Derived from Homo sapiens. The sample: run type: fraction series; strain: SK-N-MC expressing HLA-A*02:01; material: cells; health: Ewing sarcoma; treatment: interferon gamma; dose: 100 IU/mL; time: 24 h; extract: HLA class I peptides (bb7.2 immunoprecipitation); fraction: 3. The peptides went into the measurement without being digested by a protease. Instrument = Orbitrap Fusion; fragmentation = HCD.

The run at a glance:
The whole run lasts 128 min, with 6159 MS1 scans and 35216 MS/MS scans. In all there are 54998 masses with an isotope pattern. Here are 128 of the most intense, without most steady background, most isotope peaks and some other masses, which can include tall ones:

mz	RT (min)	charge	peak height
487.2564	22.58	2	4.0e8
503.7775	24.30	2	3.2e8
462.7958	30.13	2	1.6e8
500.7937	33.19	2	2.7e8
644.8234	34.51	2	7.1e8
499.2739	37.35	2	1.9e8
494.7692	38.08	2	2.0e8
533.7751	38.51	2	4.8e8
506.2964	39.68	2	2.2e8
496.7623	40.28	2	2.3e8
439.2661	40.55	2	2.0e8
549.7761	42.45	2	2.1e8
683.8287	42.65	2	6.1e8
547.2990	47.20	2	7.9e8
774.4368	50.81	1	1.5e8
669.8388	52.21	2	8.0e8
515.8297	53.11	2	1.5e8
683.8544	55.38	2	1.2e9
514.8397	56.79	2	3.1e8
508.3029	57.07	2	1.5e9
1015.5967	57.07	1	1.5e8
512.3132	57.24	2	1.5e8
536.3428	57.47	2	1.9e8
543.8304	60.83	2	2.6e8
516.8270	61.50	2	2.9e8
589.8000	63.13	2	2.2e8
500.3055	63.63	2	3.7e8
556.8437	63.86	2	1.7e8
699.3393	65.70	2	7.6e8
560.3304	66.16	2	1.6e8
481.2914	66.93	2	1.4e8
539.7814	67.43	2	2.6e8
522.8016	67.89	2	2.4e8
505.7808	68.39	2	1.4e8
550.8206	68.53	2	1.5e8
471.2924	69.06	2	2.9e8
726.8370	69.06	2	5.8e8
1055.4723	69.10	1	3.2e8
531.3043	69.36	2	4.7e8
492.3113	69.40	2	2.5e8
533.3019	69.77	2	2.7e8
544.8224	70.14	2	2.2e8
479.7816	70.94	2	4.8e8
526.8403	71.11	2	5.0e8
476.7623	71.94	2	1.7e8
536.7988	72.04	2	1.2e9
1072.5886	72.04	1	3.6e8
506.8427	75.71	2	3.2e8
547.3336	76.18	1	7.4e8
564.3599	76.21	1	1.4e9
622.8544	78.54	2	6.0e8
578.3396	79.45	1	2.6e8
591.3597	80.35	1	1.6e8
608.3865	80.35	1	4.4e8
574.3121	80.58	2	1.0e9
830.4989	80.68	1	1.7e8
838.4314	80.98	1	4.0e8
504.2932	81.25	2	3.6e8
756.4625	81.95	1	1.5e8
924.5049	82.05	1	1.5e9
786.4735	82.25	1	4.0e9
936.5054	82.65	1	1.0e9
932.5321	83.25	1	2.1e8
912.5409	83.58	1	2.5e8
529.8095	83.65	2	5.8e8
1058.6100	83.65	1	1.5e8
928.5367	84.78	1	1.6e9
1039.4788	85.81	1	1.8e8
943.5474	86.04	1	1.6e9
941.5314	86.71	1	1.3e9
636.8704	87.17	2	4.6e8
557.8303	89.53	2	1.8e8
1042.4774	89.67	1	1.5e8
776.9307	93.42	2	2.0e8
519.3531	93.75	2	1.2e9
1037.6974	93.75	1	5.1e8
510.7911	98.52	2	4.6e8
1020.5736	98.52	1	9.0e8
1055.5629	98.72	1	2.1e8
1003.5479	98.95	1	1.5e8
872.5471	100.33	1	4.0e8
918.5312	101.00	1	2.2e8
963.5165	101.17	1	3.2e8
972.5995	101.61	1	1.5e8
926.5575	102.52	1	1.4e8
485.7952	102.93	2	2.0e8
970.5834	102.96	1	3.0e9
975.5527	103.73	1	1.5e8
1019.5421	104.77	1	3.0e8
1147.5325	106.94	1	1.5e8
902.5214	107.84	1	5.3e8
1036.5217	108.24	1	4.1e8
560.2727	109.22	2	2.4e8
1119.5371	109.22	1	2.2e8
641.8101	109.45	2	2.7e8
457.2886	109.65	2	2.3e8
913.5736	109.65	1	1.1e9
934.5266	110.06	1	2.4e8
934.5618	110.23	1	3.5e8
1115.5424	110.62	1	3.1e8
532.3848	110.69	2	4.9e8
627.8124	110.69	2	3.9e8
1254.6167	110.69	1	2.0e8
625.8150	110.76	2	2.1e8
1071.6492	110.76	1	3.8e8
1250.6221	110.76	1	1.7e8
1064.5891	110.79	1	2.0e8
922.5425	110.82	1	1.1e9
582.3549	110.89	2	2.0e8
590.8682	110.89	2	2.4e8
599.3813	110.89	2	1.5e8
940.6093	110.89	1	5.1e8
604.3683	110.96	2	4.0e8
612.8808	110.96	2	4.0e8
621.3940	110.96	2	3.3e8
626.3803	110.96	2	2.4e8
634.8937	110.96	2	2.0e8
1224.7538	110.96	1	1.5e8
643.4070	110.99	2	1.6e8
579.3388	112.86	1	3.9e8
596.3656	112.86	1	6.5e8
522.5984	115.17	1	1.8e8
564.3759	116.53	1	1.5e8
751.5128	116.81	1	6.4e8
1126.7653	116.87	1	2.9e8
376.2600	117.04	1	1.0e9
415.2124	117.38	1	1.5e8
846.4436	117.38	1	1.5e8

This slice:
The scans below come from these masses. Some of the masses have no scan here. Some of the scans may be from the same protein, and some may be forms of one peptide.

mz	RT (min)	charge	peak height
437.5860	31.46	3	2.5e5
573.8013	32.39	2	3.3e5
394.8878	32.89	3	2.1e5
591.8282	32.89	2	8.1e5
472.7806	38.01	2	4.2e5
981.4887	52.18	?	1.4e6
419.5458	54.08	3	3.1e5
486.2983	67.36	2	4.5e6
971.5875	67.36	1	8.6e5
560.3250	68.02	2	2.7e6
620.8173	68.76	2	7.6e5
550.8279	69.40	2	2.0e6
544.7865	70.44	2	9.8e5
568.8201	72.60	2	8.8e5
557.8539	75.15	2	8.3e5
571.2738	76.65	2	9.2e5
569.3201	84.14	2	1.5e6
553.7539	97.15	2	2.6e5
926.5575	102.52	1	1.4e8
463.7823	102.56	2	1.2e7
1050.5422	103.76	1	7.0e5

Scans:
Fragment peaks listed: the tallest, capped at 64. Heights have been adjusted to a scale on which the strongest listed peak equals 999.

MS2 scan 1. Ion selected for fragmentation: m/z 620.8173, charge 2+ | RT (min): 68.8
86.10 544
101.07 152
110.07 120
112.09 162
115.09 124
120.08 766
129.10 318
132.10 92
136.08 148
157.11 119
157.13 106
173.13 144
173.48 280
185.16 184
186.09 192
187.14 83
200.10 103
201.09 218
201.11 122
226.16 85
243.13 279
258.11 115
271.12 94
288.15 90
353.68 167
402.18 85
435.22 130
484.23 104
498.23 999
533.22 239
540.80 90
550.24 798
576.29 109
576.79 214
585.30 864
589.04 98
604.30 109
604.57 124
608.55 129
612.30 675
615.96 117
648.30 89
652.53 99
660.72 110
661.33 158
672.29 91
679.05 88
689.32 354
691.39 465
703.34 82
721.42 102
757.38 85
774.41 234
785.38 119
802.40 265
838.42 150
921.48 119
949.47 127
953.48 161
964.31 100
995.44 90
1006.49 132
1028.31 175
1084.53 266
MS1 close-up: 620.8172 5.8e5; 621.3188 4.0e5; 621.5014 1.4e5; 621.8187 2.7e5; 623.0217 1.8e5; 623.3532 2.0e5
Peak assignments:
86.10  Imm-L/I
101.07  Imm-Q
112.09  Imm-R-NH3
120.08  Imm-F
186.09  int(GQ)
200.10  y2-H2O
201.09  y2-NH3
258.11  y3-NH3
271.12  b2-NH3
288.15  b2
353.68  b5++
435.22  b3
533.22  b4-NH3
550.24  b4
576.29  b9++
612.30  prec-NH3++
689.32  b5-NH3
691.39  y6
802.40  b6-NH3
949.47  b7-NH3
953.48  y8
1006.49  b8-NH3
1084.53  y9
Matches: {"RMFDRIFGQA": 0.99}
Source protein: Long-chain-fatty-acid--CoA ligase 1 (ACSL1, P33121)

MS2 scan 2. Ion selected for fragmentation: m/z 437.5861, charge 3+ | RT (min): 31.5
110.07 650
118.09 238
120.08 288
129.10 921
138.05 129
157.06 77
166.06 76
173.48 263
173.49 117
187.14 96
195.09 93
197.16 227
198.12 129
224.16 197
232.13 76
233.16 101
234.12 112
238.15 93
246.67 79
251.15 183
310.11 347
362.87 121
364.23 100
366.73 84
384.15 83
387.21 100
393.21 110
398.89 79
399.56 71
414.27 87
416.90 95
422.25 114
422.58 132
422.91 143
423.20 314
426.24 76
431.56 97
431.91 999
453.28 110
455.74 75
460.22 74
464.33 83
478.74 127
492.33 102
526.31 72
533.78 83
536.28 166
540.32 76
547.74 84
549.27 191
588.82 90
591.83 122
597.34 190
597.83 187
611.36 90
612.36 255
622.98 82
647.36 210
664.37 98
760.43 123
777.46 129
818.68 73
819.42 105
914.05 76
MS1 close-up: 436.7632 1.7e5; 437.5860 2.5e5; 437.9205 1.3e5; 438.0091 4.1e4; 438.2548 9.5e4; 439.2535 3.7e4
Peak assignments:
110.07  Imm-H
118.09  y1
232.13  y2
238.15  b4-NH3++
246.67  b4++
310.11  int(HGD)
364.23  int(LLH)
423.20  int(LHGD)
431.91  prec-NH3+++
453.28  b8++
478.74  y9++
492.33  b4
540.32  b10++
588.82  b11-NH3++
591.83  y11++
597.34  b11++
647.36  b6-NH3
664.37  b6
760.43  b7-NH3
777.46  b7
819.42  y8
Matches: {"KLLHGDIKSSNV": 0.99}
Source protein: Lymphokine-activated killer T-cell-originated protein kinase (PBK, Q96KB5)

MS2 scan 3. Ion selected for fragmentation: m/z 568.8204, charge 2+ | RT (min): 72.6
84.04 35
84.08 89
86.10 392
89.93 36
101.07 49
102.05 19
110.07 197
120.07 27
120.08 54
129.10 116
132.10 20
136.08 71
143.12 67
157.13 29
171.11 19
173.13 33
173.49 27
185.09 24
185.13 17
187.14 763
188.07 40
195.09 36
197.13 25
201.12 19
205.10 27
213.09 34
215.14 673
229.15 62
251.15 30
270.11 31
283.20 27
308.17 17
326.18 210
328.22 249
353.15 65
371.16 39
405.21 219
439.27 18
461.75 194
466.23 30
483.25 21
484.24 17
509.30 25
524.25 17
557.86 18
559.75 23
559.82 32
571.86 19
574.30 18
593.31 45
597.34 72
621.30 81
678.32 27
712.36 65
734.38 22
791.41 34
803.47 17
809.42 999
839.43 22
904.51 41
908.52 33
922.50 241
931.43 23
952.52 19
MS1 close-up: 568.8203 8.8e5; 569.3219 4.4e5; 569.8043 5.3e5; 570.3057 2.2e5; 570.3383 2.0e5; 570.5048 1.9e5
Peak assignments:
86.10  Imm-L/I
110.07  Imm-H
132.10  y1
171.11  y2-H2O
185.09  int(PD-CO)
187.14  a2
195.09  int(HG)
197.13  b2-H2O
213.09  int(PD)
215.14  b2
251.15  int(IH)
270.11  int(PDG)
308.17  y3-H2O
326.18  y3
328.22  b3
371.16  int(PDGT)
405.21  y8++
439.27  y4
461.75  y9++
484.24  int(PDGTI)
621.30  int(PDGTIH)
712.36  y7
791.41  y8-H2O
809.42  y8
922.50  y9
Matches: {"TLLPDGTIHGI": 0.99}
Source protein: PAS domain-containing serine/threonine-protein kinase (PASK, Q96RG2)

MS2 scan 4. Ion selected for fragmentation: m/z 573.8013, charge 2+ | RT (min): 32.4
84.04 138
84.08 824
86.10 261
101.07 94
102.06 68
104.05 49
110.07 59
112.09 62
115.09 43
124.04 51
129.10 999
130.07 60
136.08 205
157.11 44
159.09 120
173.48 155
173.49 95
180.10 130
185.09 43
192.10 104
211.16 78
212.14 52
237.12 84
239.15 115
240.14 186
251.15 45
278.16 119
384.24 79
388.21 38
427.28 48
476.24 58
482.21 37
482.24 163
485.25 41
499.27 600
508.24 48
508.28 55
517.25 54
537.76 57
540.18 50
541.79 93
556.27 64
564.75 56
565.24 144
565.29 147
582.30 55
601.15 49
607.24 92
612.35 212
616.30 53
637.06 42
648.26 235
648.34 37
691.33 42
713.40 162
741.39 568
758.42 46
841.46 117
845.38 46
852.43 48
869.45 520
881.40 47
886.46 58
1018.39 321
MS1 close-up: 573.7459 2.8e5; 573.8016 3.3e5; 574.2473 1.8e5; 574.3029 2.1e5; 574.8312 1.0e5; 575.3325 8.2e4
Peak assignments:
84.04  Imm-E-H2O
84.08  Imm-K-NH3
86.10  Imm-L/I
101.07  Imm-Q
102.06  Imm-E
104.05  Imm-M
112.09  Imm-R-NH3
239.15  b2-NH3
278.16  y2
384.24  b3
388.21  y3-H2O
482.24  b4-NH3
499.27  b4
517.25  y4-H2O
565.29  prec-NH3++
612.35  b5
648.34  y5
713.40  a6
741.39  b6
841.46  a7
852.43  b7-NH3
869.45  b7
Matches: {"RVQDLEQKM": 0.99}
Source protein: Signal transducer and activator of transcription 3 (STAT3, P40763)

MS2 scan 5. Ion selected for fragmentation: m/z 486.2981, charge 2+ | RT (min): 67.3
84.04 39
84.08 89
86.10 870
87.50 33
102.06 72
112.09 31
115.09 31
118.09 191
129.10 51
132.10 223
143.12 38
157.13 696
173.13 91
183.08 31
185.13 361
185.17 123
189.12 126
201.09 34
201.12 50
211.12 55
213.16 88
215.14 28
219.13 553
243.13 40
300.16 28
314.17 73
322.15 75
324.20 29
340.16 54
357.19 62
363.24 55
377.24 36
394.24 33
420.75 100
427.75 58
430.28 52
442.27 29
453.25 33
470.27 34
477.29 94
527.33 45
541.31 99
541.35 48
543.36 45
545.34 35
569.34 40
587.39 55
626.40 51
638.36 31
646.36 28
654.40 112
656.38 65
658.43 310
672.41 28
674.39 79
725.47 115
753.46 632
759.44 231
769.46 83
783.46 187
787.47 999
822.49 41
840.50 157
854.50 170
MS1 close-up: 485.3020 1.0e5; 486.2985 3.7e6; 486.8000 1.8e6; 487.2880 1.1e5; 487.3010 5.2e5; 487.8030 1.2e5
Peak assignments:
84.04  Imm-E-H2O
86.10  Imm-L/I
102.06  Imm-E
112.09  Imm-R-NH3
132.10  y1
157.13  a2
183.08  int(EA-H2O)
185.13  b2
201.09  int(EA)
201.12  y2-H2O
215.14  int(LE-CO)
219.13  y2
243.13  int(LE)
314.17  b3
357.19  int(EAR)
377.24  b7++
394.24  y7++
420.75  b8++
470.27  int(LEAR)
477.29  prec-H2O++
541.31  b5
587.39  y5
626.40  a6
654.40  b6
658.43  y6
725.47  a7
753.46  b7
769.46  y7-H2O
787.47  y7
822.49  b8-H2O
840.50  b8
Matches: {"ALEARLVSL": 0.99}
Source protein: 26S proteasome non-ATPase regulatory subunit 11 (PSMD11, O00231)
Likely interfering peptide: VLSELAARL/2 at m/z 486.30, with b2 213.16, y4 430.28, y5 543.36, y6 672.41, y7 759.44

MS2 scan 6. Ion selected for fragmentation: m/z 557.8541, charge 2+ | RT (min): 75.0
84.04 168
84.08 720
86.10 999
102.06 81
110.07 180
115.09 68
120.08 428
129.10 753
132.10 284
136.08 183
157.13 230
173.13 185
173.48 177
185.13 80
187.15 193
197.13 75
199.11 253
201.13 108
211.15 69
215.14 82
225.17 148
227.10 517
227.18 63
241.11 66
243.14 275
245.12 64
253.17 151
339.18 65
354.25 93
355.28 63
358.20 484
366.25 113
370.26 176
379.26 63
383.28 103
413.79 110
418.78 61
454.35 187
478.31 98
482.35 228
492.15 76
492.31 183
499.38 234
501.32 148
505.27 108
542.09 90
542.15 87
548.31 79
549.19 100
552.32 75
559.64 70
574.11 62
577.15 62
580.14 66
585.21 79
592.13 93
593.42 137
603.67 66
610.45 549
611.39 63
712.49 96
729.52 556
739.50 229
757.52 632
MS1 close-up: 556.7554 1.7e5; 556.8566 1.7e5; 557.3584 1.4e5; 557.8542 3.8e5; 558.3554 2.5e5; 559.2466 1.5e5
Peak assignments:
84.04  Imm-E-H2O
84.08  Imm-K-NH3
86.10  Imm-L/I
102.06  Imm-E
120.08  Imm-F
132.10  y1
199.11  int(PE-CO)
227.10  int(PE)
227.18  int(LL)
243.14  y2-H2O
253.17  b2-NH3
355.28  a3
358.20  y3
366.25  b3-NH3
370.26  b6-H2O++
379.26  b6++
383.28  b3
454.35  a4
482.35  b4
492.31  b8++
505.27  y4
593.42  b5-NH3
610.45  b5
729.52  a6
739.50  b6-H2O
757.52  b6
Matches: {"RLLVKFPEL": 0.99}
Source protein: Signal transducer and activator of transcription 3 (STAT3, P40763)

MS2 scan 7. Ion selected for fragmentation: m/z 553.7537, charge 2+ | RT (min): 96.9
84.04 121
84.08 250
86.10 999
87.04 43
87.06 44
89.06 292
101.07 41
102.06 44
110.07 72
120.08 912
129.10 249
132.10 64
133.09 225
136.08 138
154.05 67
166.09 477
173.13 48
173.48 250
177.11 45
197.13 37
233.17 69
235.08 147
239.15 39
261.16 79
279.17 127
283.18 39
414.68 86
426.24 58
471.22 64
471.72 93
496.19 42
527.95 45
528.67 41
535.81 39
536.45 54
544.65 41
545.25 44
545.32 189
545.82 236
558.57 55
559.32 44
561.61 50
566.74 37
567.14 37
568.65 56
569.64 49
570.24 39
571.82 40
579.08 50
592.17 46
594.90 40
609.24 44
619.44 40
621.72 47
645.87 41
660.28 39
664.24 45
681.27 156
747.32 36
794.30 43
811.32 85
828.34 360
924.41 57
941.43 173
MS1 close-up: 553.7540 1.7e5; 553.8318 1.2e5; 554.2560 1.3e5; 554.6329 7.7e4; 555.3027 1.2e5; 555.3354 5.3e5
Peak assignments:
84.04  Imm-Q-NH3
86.10  Imm-L/I
87.06  Imm-N
101.07  Imm-Q
120.08  Imm-F
166.09  y1
235.08  b2
261.16  y2-H2O
279.17  y2
426.24  y3
496.19  b4
664.24  b6-NH3
681.27  b6
811.32  b7-NH3
828.34  b7
924.41  b8-NH3
941.43  b8
Matches: {"SM[Oxidation]FNGQFLF": 0.99}
Source protein: Myelin expression factor 2 (MYEF2, Q9P2K5)

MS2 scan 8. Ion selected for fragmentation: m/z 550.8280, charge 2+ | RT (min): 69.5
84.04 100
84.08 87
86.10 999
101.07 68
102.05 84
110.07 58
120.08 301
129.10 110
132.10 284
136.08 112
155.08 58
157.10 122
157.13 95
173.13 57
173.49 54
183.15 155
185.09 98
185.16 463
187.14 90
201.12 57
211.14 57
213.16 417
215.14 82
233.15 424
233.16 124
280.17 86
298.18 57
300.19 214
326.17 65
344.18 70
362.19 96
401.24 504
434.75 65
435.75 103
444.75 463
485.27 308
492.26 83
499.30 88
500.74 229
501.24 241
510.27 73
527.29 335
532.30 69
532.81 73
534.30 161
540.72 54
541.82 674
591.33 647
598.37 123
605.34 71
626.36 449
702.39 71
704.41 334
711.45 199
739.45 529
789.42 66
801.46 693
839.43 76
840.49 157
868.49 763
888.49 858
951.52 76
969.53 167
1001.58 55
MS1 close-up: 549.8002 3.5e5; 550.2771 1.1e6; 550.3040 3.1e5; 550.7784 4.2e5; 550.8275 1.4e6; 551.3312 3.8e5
Peak assignments:
86.10  Imm-L/I
136.08  Imm-Y
155.08  int(GP)
157.10  int(SP-CO)
173.13  int(LS-CO)
183.15  int(PL-CO)
185.09  int(SP)
185.16  a2
201.12  int(LS)
211.14  int(PL)
213.16  b2
280.17  int(LSP-H2O)
298.18  int(LSP)
300.19  b3
401.24  y7++
435.75  y8-H2O++
444.75  y8++
534.30  y4
541.82  prec-H2O++
591.33  y5
704.41  y6
801.46  y7
888.49  y8
1001.58  y9
Matches: {"VLSPLGPYRV": 0.99}
Source protein: Paraneoplastic antigen-like protein 8A (PNMA8A, Q86V59)
Likely interfering peptide: RLQEVIETL/2 at m/z 550.82, with y1 132.10, y2 233.15, y3 362.19, b4 527.29, b5 626.36, b6 739.45, b7 868.49, b8 969.53

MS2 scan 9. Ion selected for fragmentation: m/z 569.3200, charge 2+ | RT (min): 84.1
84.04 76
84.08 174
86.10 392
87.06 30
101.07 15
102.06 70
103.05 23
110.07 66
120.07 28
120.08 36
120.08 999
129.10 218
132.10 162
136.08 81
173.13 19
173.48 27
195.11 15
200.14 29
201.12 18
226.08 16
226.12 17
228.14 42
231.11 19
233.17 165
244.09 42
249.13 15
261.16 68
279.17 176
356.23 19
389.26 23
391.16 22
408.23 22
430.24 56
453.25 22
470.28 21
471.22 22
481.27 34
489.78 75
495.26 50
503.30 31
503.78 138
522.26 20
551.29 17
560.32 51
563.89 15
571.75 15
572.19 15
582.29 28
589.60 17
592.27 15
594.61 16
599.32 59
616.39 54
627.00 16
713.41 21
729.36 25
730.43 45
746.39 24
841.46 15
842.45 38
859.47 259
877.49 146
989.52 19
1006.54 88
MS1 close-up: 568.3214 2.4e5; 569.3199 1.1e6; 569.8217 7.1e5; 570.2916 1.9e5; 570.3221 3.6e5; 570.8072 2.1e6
Peak assignments:
84.04  Imm-E-H2O
84.08  Imm-K-NH3
86.10  Imm-L/I
87.06  Imm-N
102.06  Imm-E
120.08  Imm-F
132.10  y1
200.14  int(NL-CO)
226.08  int(NE-H2O)
228.14  int(NL)
233.17  a2
244.09  int(NE)
261.16  b2
279.17  y2
356.23  int(LKN)
389.26  b3
391.16  int(NEF)
430.24  b7++
470.28  int(KNLN)
471.22  int(NLNE)
495.26  b8-NH3++
503.30  b4
503.78  b8++
522.26  y4
560.32  prec-H2O++
616.39  b5
713.41  b6-NH3
730.43  b6
841.46  b7-H2O
842.45  b7-NH3
859.47  b7
877.49  y7
989.52  b8-NH3
1006.54  b8
Matches: {"FLKNLNEFL": 0.99}
Source protein: Paraneoplastic antigen-like protein 8A (PNMA8A, Q86V59)

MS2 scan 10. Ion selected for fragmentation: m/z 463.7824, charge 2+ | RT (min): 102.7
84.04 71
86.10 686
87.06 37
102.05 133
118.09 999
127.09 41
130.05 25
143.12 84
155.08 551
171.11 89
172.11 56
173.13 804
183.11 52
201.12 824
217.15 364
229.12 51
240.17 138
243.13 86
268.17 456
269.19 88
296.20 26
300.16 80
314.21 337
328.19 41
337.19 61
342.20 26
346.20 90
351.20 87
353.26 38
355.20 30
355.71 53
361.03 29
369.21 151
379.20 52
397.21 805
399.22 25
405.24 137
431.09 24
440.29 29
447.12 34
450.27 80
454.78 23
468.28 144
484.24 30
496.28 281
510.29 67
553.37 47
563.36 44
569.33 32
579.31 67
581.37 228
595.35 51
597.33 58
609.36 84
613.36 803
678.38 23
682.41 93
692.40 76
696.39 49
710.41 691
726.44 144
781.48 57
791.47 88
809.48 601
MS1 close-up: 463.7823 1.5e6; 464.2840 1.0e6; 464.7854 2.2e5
Peak assignments:
84.04  Imm-E-H2O
86.10  Imm-L/I
102.05  Imm-E
118.09  y1
127.09  int(PG-CO)
143.12  int(GL-CO)
155.08  int(PG)
171.11  int(GL)
173.13  a2
183.11  b2-H2O
201.12  b2
217.15  y2
229.12  int(EV)
243.13  int(LE)
268.17  int(LPG)
296.20  b3-H2O
300.16  int(GLE)
314.21  b3
328.19  y3-H2O
342.20  int(LEV)
346.20  y3
397.21  int(PGLE)
399.22  int(GLEV)
440.29  a5
450.27  b5-H2O
454.78  prec-H2O++
468.28  b5
496.28  int(PGLEV)
553.37  a6
563.36  b6-H2O
581.37  b6
595.35  y6-H2O
613.36  y6
682.41  a7
692.40  b7-H2O
710.41  b7
726.44  y7
781.48  a8
791.47  b8-H2O
809.48  b8
Matches: {"SLLPGLEVV": 0.99}
Source protein: MyoD family inhibitor (MDFI, Q99750)

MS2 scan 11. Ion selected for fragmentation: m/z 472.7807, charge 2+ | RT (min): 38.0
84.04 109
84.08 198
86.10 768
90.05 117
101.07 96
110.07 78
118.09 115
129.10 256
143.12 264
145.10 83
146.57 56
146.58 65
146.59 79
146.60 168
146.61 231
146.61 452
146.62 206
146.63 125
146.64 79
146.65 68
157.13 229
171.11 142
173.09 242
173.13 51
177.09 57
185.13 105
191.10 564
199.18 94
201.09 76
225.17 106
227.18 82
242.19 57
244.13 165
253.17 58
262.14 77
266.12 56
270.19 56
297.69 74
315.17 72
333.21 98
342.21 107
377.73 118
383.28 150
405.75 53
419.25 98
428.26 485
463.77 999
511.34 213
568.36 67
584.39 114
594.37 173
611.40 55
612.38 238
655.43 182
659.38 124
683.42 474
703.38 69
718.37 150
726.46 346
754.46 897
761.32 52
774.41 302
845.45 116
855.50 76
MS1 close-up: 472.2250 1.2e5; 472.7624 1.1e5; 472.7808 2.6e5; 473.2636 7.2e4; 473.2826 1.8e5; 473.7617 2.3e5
Peak assignments:
84.04  Imm-Q-NH3
86.10  Imm-L/I
90.05  y1
101.07  Imm-Q
173.09  y2-H2O
191.10  y2
199.18  int(LL-CO)
227.18  int(LL)
244.13  y3-H2O
253.17  b2-NH3
262.14  y3
270.19  b2
297.69  b5-H2O++
315.17  y4-H2O
333.21  b6-H2O++
342.21  b6++
377.73  b7++
383.28  b3
419.25  b8-H2O++
428.26  b8++
463.77  prec-H2O++
511.34  b4
584.39  a5
594.37  b5-H2O
612.38  b5
655.43  a6
683.42  b6
726.46  a7
754.46  b7
855.50  b8
Matches: {"RLLQTAATA": 0.99}
Source protein: Signal transducer and activator of transcription 3 (STAT3, P40763)

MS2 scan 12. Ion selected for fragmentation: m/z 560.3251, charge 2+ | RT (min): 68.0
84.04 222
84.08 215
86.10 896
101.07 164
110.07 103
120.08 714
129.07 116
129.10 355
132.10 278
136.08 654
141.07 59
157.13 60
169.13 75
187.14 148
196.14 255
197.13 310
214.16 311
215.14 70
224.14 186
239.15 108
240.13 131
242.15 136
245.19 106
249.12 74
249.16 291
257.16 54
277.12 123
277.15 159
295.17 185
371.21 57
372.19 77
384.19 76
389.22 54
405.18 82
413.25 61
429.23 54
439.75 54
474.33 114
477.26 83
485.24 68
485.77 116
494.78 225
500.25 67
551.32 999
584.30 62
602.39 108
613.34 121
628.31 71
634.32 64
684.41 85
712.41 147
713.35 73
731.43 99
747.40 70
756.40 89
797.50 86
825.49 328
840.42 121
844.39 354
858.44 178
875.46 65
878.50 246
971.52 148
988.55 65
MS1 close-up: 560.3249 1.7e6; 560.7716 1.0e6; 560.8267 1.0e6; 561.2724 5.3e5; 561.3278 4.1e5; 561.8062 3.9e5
Peak assignments:
84.04  Imm-E-H2O
84.08  Imm-K-NH3
86.10  Imm-L/I
101.07  a1
120.08  Imm-F
132.10  y1
187.14  int(TL-CO)
197.13  int(TL-H2O)
214.16  a2
215.14  int(TL)
224.14  b2-H2O
242.15  b2
245.19  y2
249.12  int(FE-CO)
257.16  int(QK)
277.12  int(FE)
371.21  b3-H2O
372.19  b3-NH3
389.22  b3
405.18  int(FEQ)
429.23  b7-H2O++
439.75  y7++
474.33  y4
485.77  b8-H2O++
494.78  b8++
500.25  b4-H2O
551.32  prec-H2O++
602.39  y5
628.31  b5-H2O
731.43  y6
756.40  b6-H2O
858.44  b7-NH3
875.46  b7
878.50  y7
971.52  b8-NH3
988.55  b8
Matches: {"QLFEQKTLL": 0.99}
Source protein: Intersectin-2 (ITSN2, Q9NZM3)
Likely interfering peptide: YLMEVTHDL/2 at m/z 560.77, with b2 277.15, y3 384.19, y4 485.24, y5 584.30, y6 713.35, y7 844.39

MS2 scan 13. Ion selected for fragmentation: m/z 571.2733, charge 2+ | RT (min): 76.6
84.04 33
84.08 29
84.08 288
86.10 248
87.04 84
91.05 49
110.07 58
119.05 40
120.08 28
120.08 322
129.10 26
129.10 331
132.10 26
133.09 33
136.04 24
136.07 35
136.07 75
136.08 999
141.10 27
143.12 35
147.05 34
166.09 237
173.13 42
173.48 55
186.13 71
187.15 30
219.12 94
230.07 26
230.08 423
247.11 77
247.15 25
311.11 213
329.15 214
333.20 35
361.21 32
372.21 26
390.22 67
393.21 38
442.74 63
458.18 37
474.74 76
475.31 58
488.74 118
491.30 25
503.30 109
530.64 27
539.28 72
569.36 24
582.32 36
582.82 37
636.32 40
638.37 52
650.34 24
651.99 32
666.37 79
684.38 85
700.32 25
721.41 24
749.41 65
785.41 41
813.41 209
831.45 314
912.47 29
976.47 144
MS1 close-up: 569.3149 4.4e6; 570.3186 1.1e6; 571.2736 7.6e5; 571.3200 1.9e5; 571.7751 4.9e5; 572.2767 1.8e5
Peak assignments:
84.08  Imm-K-NH3
86.10  Imm-L/I
120.08  Imm-F
136.08  Imm-Y
166.09  y1
186.13  int(GK)
247.11  b2-CH4SO
311.11  b2
329.15  y2
333.20  int(FGK)
390.22  int(FGKG)
458.18  b3
488.74  b8++
539.28  prec-CH4SO++
636.32  b6-CH4SO
684.38  y6
700.32  b6
749.41  b7-CH4SO
785.41  a7
813.41  b7
831.45  y7
912.47  b8-CH4SO
976.47  b8
Matches: {"YM[Oxidation]FGKGIYF": 0.99}
Source protein: Poly [ADP-ribose] polymerase 1 (PARP1, P09874) (or a close relative)

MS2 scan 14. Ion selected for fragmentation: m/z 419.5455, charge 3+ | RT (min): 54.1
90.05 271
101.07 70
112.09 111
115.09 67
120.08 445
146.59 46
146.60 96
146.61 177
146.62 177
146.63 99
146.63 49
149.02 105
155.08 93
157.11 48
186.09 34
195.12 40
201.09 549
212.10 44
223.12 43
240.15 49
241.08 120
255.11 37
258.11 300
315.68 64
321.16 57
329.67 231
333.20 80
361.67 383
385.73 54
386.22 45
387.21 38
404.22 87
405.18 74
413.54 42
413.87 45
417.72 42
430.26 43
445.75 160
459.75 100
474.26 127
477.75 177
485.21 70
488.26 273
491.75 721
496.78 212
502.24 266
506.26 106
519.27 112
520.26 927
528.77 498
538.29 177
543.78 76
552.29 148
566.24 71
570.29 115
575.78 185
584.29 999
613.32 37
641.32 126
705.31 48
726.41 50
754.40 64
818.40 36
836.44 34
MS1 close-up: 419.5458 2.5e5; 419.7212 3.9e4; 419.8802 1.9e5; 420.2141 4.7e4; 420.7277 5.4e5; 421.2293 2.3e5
Compared with scan 1, this peptide measures about 15.99 Da heavier. Shifted by that mass, divided by the ion's charge: that scan's b4 to 566.24, b5++ to 361.67, b9++ to 584.29.
Peak assignments:
90.05  y1
101.07  Imm-Q
112.09  Imm-R-NH3
120.08  Imm-F
186.09  int(GQ)
201.09  y2-NH3
240.15  b2-CH4SO
258.11  y3-NH3
361.67  b5++
387.21  b3-CH4SO
405.18  y4-NH3
413.54  prec-H2O+++
413.87  prec-H2O+++ isotope
491.75  b7++
502.24  b4-CH4SO
520.26  b8++
566.24  b4
575.78  b9-NH3++
584.29  b9++
705.31  b5-NH3
818.40  b6-NH3
Matches: {"RM[Oxidation]FDRIFGQA": 0.99}
Source protein: Long-chain-fatty-acid--CoA ligase 1 (ACSL1, P33121)

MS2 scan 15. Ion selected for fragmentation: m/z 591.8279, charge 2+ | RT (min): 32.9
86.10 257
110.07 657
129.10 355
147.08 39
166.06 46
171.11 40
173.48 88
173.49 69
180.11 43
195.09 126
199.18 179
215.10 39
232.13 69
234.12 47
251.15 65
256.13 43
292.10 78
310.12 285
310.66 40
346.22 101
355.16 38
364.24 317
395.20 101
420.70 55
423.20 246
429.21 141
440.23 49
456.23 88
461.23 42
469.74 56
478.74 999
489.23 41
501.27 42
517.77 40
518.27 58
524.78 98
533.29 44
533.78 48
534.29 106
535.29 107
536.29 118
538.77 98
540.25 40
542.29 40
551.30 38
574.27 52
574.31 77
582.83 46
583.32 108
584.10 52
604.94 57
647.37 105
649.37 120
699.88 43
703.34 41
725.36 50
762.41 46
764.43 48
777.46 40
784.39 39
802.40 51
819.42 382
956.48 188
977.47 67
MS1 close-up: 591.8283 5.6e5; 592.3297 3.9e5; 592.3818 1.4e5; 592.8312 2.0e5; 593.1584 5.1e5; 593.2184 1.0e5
Compared with scan 2, the neutral mass is about 128.10 Da lighter. The peaks in common include scan 2's y2, y8 and y9++. Shifted by that mass, divided by the ion's charge: scan 2's b4 to 364.24 (b3 here), b6 to 536.29 (b5 here), b7 to 649.37 (b6 here), b11++ to 533.29 (b10++ here).
Peak assignments:
86.10  Imm-L/I
110.07  Imm-H
195.09  int(HG)
199.18  a2
215.10  y2-NH3
232.13  y2
251.15  int(LH)
310.12  int(HGD)
346.22  b3-H2O
364.24  b3
423.20  int(LHGD)
469.74  y9-H2O++
478.74  y9++
518.27  b5-H2O
524.78  b10-NH3++
533.29  b10++
534.29  y5
535.29  y10++
536.29  b5
582.83  prec-H2O++
583.32  prec-NH3++
647.37  y6
649.37  b6
762.41  y7
777.46  b7
802.40  y8-NH3
819.42  y8
956.48  y9
Matches: {"LLHGDIKSSNV": 0.85, "LIHGDIKSSNV": 0.15}
Source protein: Lymphokine-activated killer T-cell-originated protein kinase (PBK, Q96KB5) (or a close relative)

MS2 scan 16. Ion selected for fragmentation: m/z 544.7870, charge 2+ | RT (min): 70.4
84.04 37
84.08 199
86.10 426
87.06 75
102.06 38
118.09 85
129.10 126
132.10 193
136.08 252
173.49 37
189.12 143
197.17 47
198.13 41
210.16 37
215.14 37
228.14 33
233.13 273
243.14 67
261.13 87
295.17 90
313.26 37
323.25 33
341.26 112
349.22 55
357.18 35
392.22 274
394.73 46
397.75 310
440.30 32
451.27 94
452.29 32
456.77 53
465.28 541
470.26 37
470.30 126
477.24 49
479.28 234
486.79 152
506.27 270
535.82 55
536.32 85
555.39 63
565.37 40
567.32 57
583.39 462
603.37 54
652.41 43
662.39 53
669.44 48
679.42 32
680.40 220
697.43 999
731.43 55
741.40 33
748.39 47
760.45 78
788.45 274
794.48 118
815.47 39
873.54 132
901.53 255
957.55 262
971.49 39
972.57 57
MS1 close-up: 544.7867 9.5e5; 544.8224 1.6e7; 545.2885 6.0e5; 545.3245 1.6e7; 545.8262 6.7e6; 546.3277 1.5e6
Peak assignments:
84.04  Imm-E-H2O
86.10  Imm-L/I
102.06  Imm-E
118.09  y1
465.28  b4
477.24  b8-H2O++
741.40  b6
971.49  b8
Matches: {"HLITFETEV": 0.70}
Source protein: Signal transducer and activator of transcription 3 (STAT3, P40763), if the peptide is right

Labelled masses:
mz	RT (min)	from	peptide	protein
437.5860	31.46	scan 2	KLLHGDIKSSNV	PBK
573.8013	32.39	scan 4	RVQDLEQKM	STAT3
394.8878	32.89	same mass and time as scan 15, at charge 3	LLHGDIKSSNV	PBK (or a close relative)
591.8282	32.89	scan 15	LLHGDIKSSNV	PBK (or a close relative)
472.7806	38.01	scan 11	RLLQTAATA	STAT3
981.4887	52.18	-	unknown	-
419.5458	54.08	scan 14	RM[Oxidation]FDRIFGQA	ACSL1
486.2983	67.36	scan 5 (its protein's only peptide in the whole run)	ALEARLVSL	PSMD11 (rests on one peptide)
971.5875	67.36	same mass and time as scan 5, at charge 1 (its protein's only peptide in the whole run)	ALEARLVSL	PSMD11 (rests on one peptide)
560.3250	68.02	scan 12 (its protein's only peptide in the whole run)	QLFEQKTLL	ITSN2 (rests on one peptide)
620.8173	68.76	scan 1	RMFDRIFGQA	ACSL1
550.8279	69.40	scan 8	VLSPLGPYRV	PNMA8A
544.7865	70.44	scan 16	HLITFETEV (uncertain)	STAT3, if the peptide is right
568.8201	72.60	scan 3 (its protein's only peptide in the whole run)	TLLPDGTIHGI	PASK (rests on one peptide)
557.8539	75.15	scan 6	RLLVKFPEL	STAT3
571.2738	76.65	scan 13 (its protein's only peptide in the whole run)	YM[Oxidation]FGKGIYF	PARP1 (or a close relative) (rests on one peptide)
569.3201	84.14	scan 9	FLKNLNEFL	PNMA8A
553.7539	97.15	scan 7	SM[Oxidation]FNGQFLF	MYEF2
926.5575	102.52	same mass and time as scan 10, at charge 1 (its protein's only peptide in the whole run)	SLLPGLEVV	MDFI (rests on one peptide)
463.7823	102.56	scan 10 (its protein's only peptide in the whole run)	SLLPGLEVV	MDFI (rests on one peptide)
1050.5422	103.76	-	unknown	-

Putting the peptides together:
- Scans 2 and 15: 2 peptides of Lymphokine-activated killer T-cell-originated protein kinase (PBK, Q96KB5). These scans cover residues 162-173 of its 322 residues. 1 of the peptides could also come from a close relative.
- Scans 4, 6 and 11: 3 peptides of Signal transducer and activator of transcription 3 (STAT3, P40763). These scans cover residues 114-122, 154-162 and 350-358 of its 770 residues. Scan 16 may belong here too.
- Scans 8 and 9: 2 peptides of Paraneoplastic antigen-like protein 8A (PNMA8A, Q86V59). These scans cover residues 46-55 and 106-114 of its 439 residues.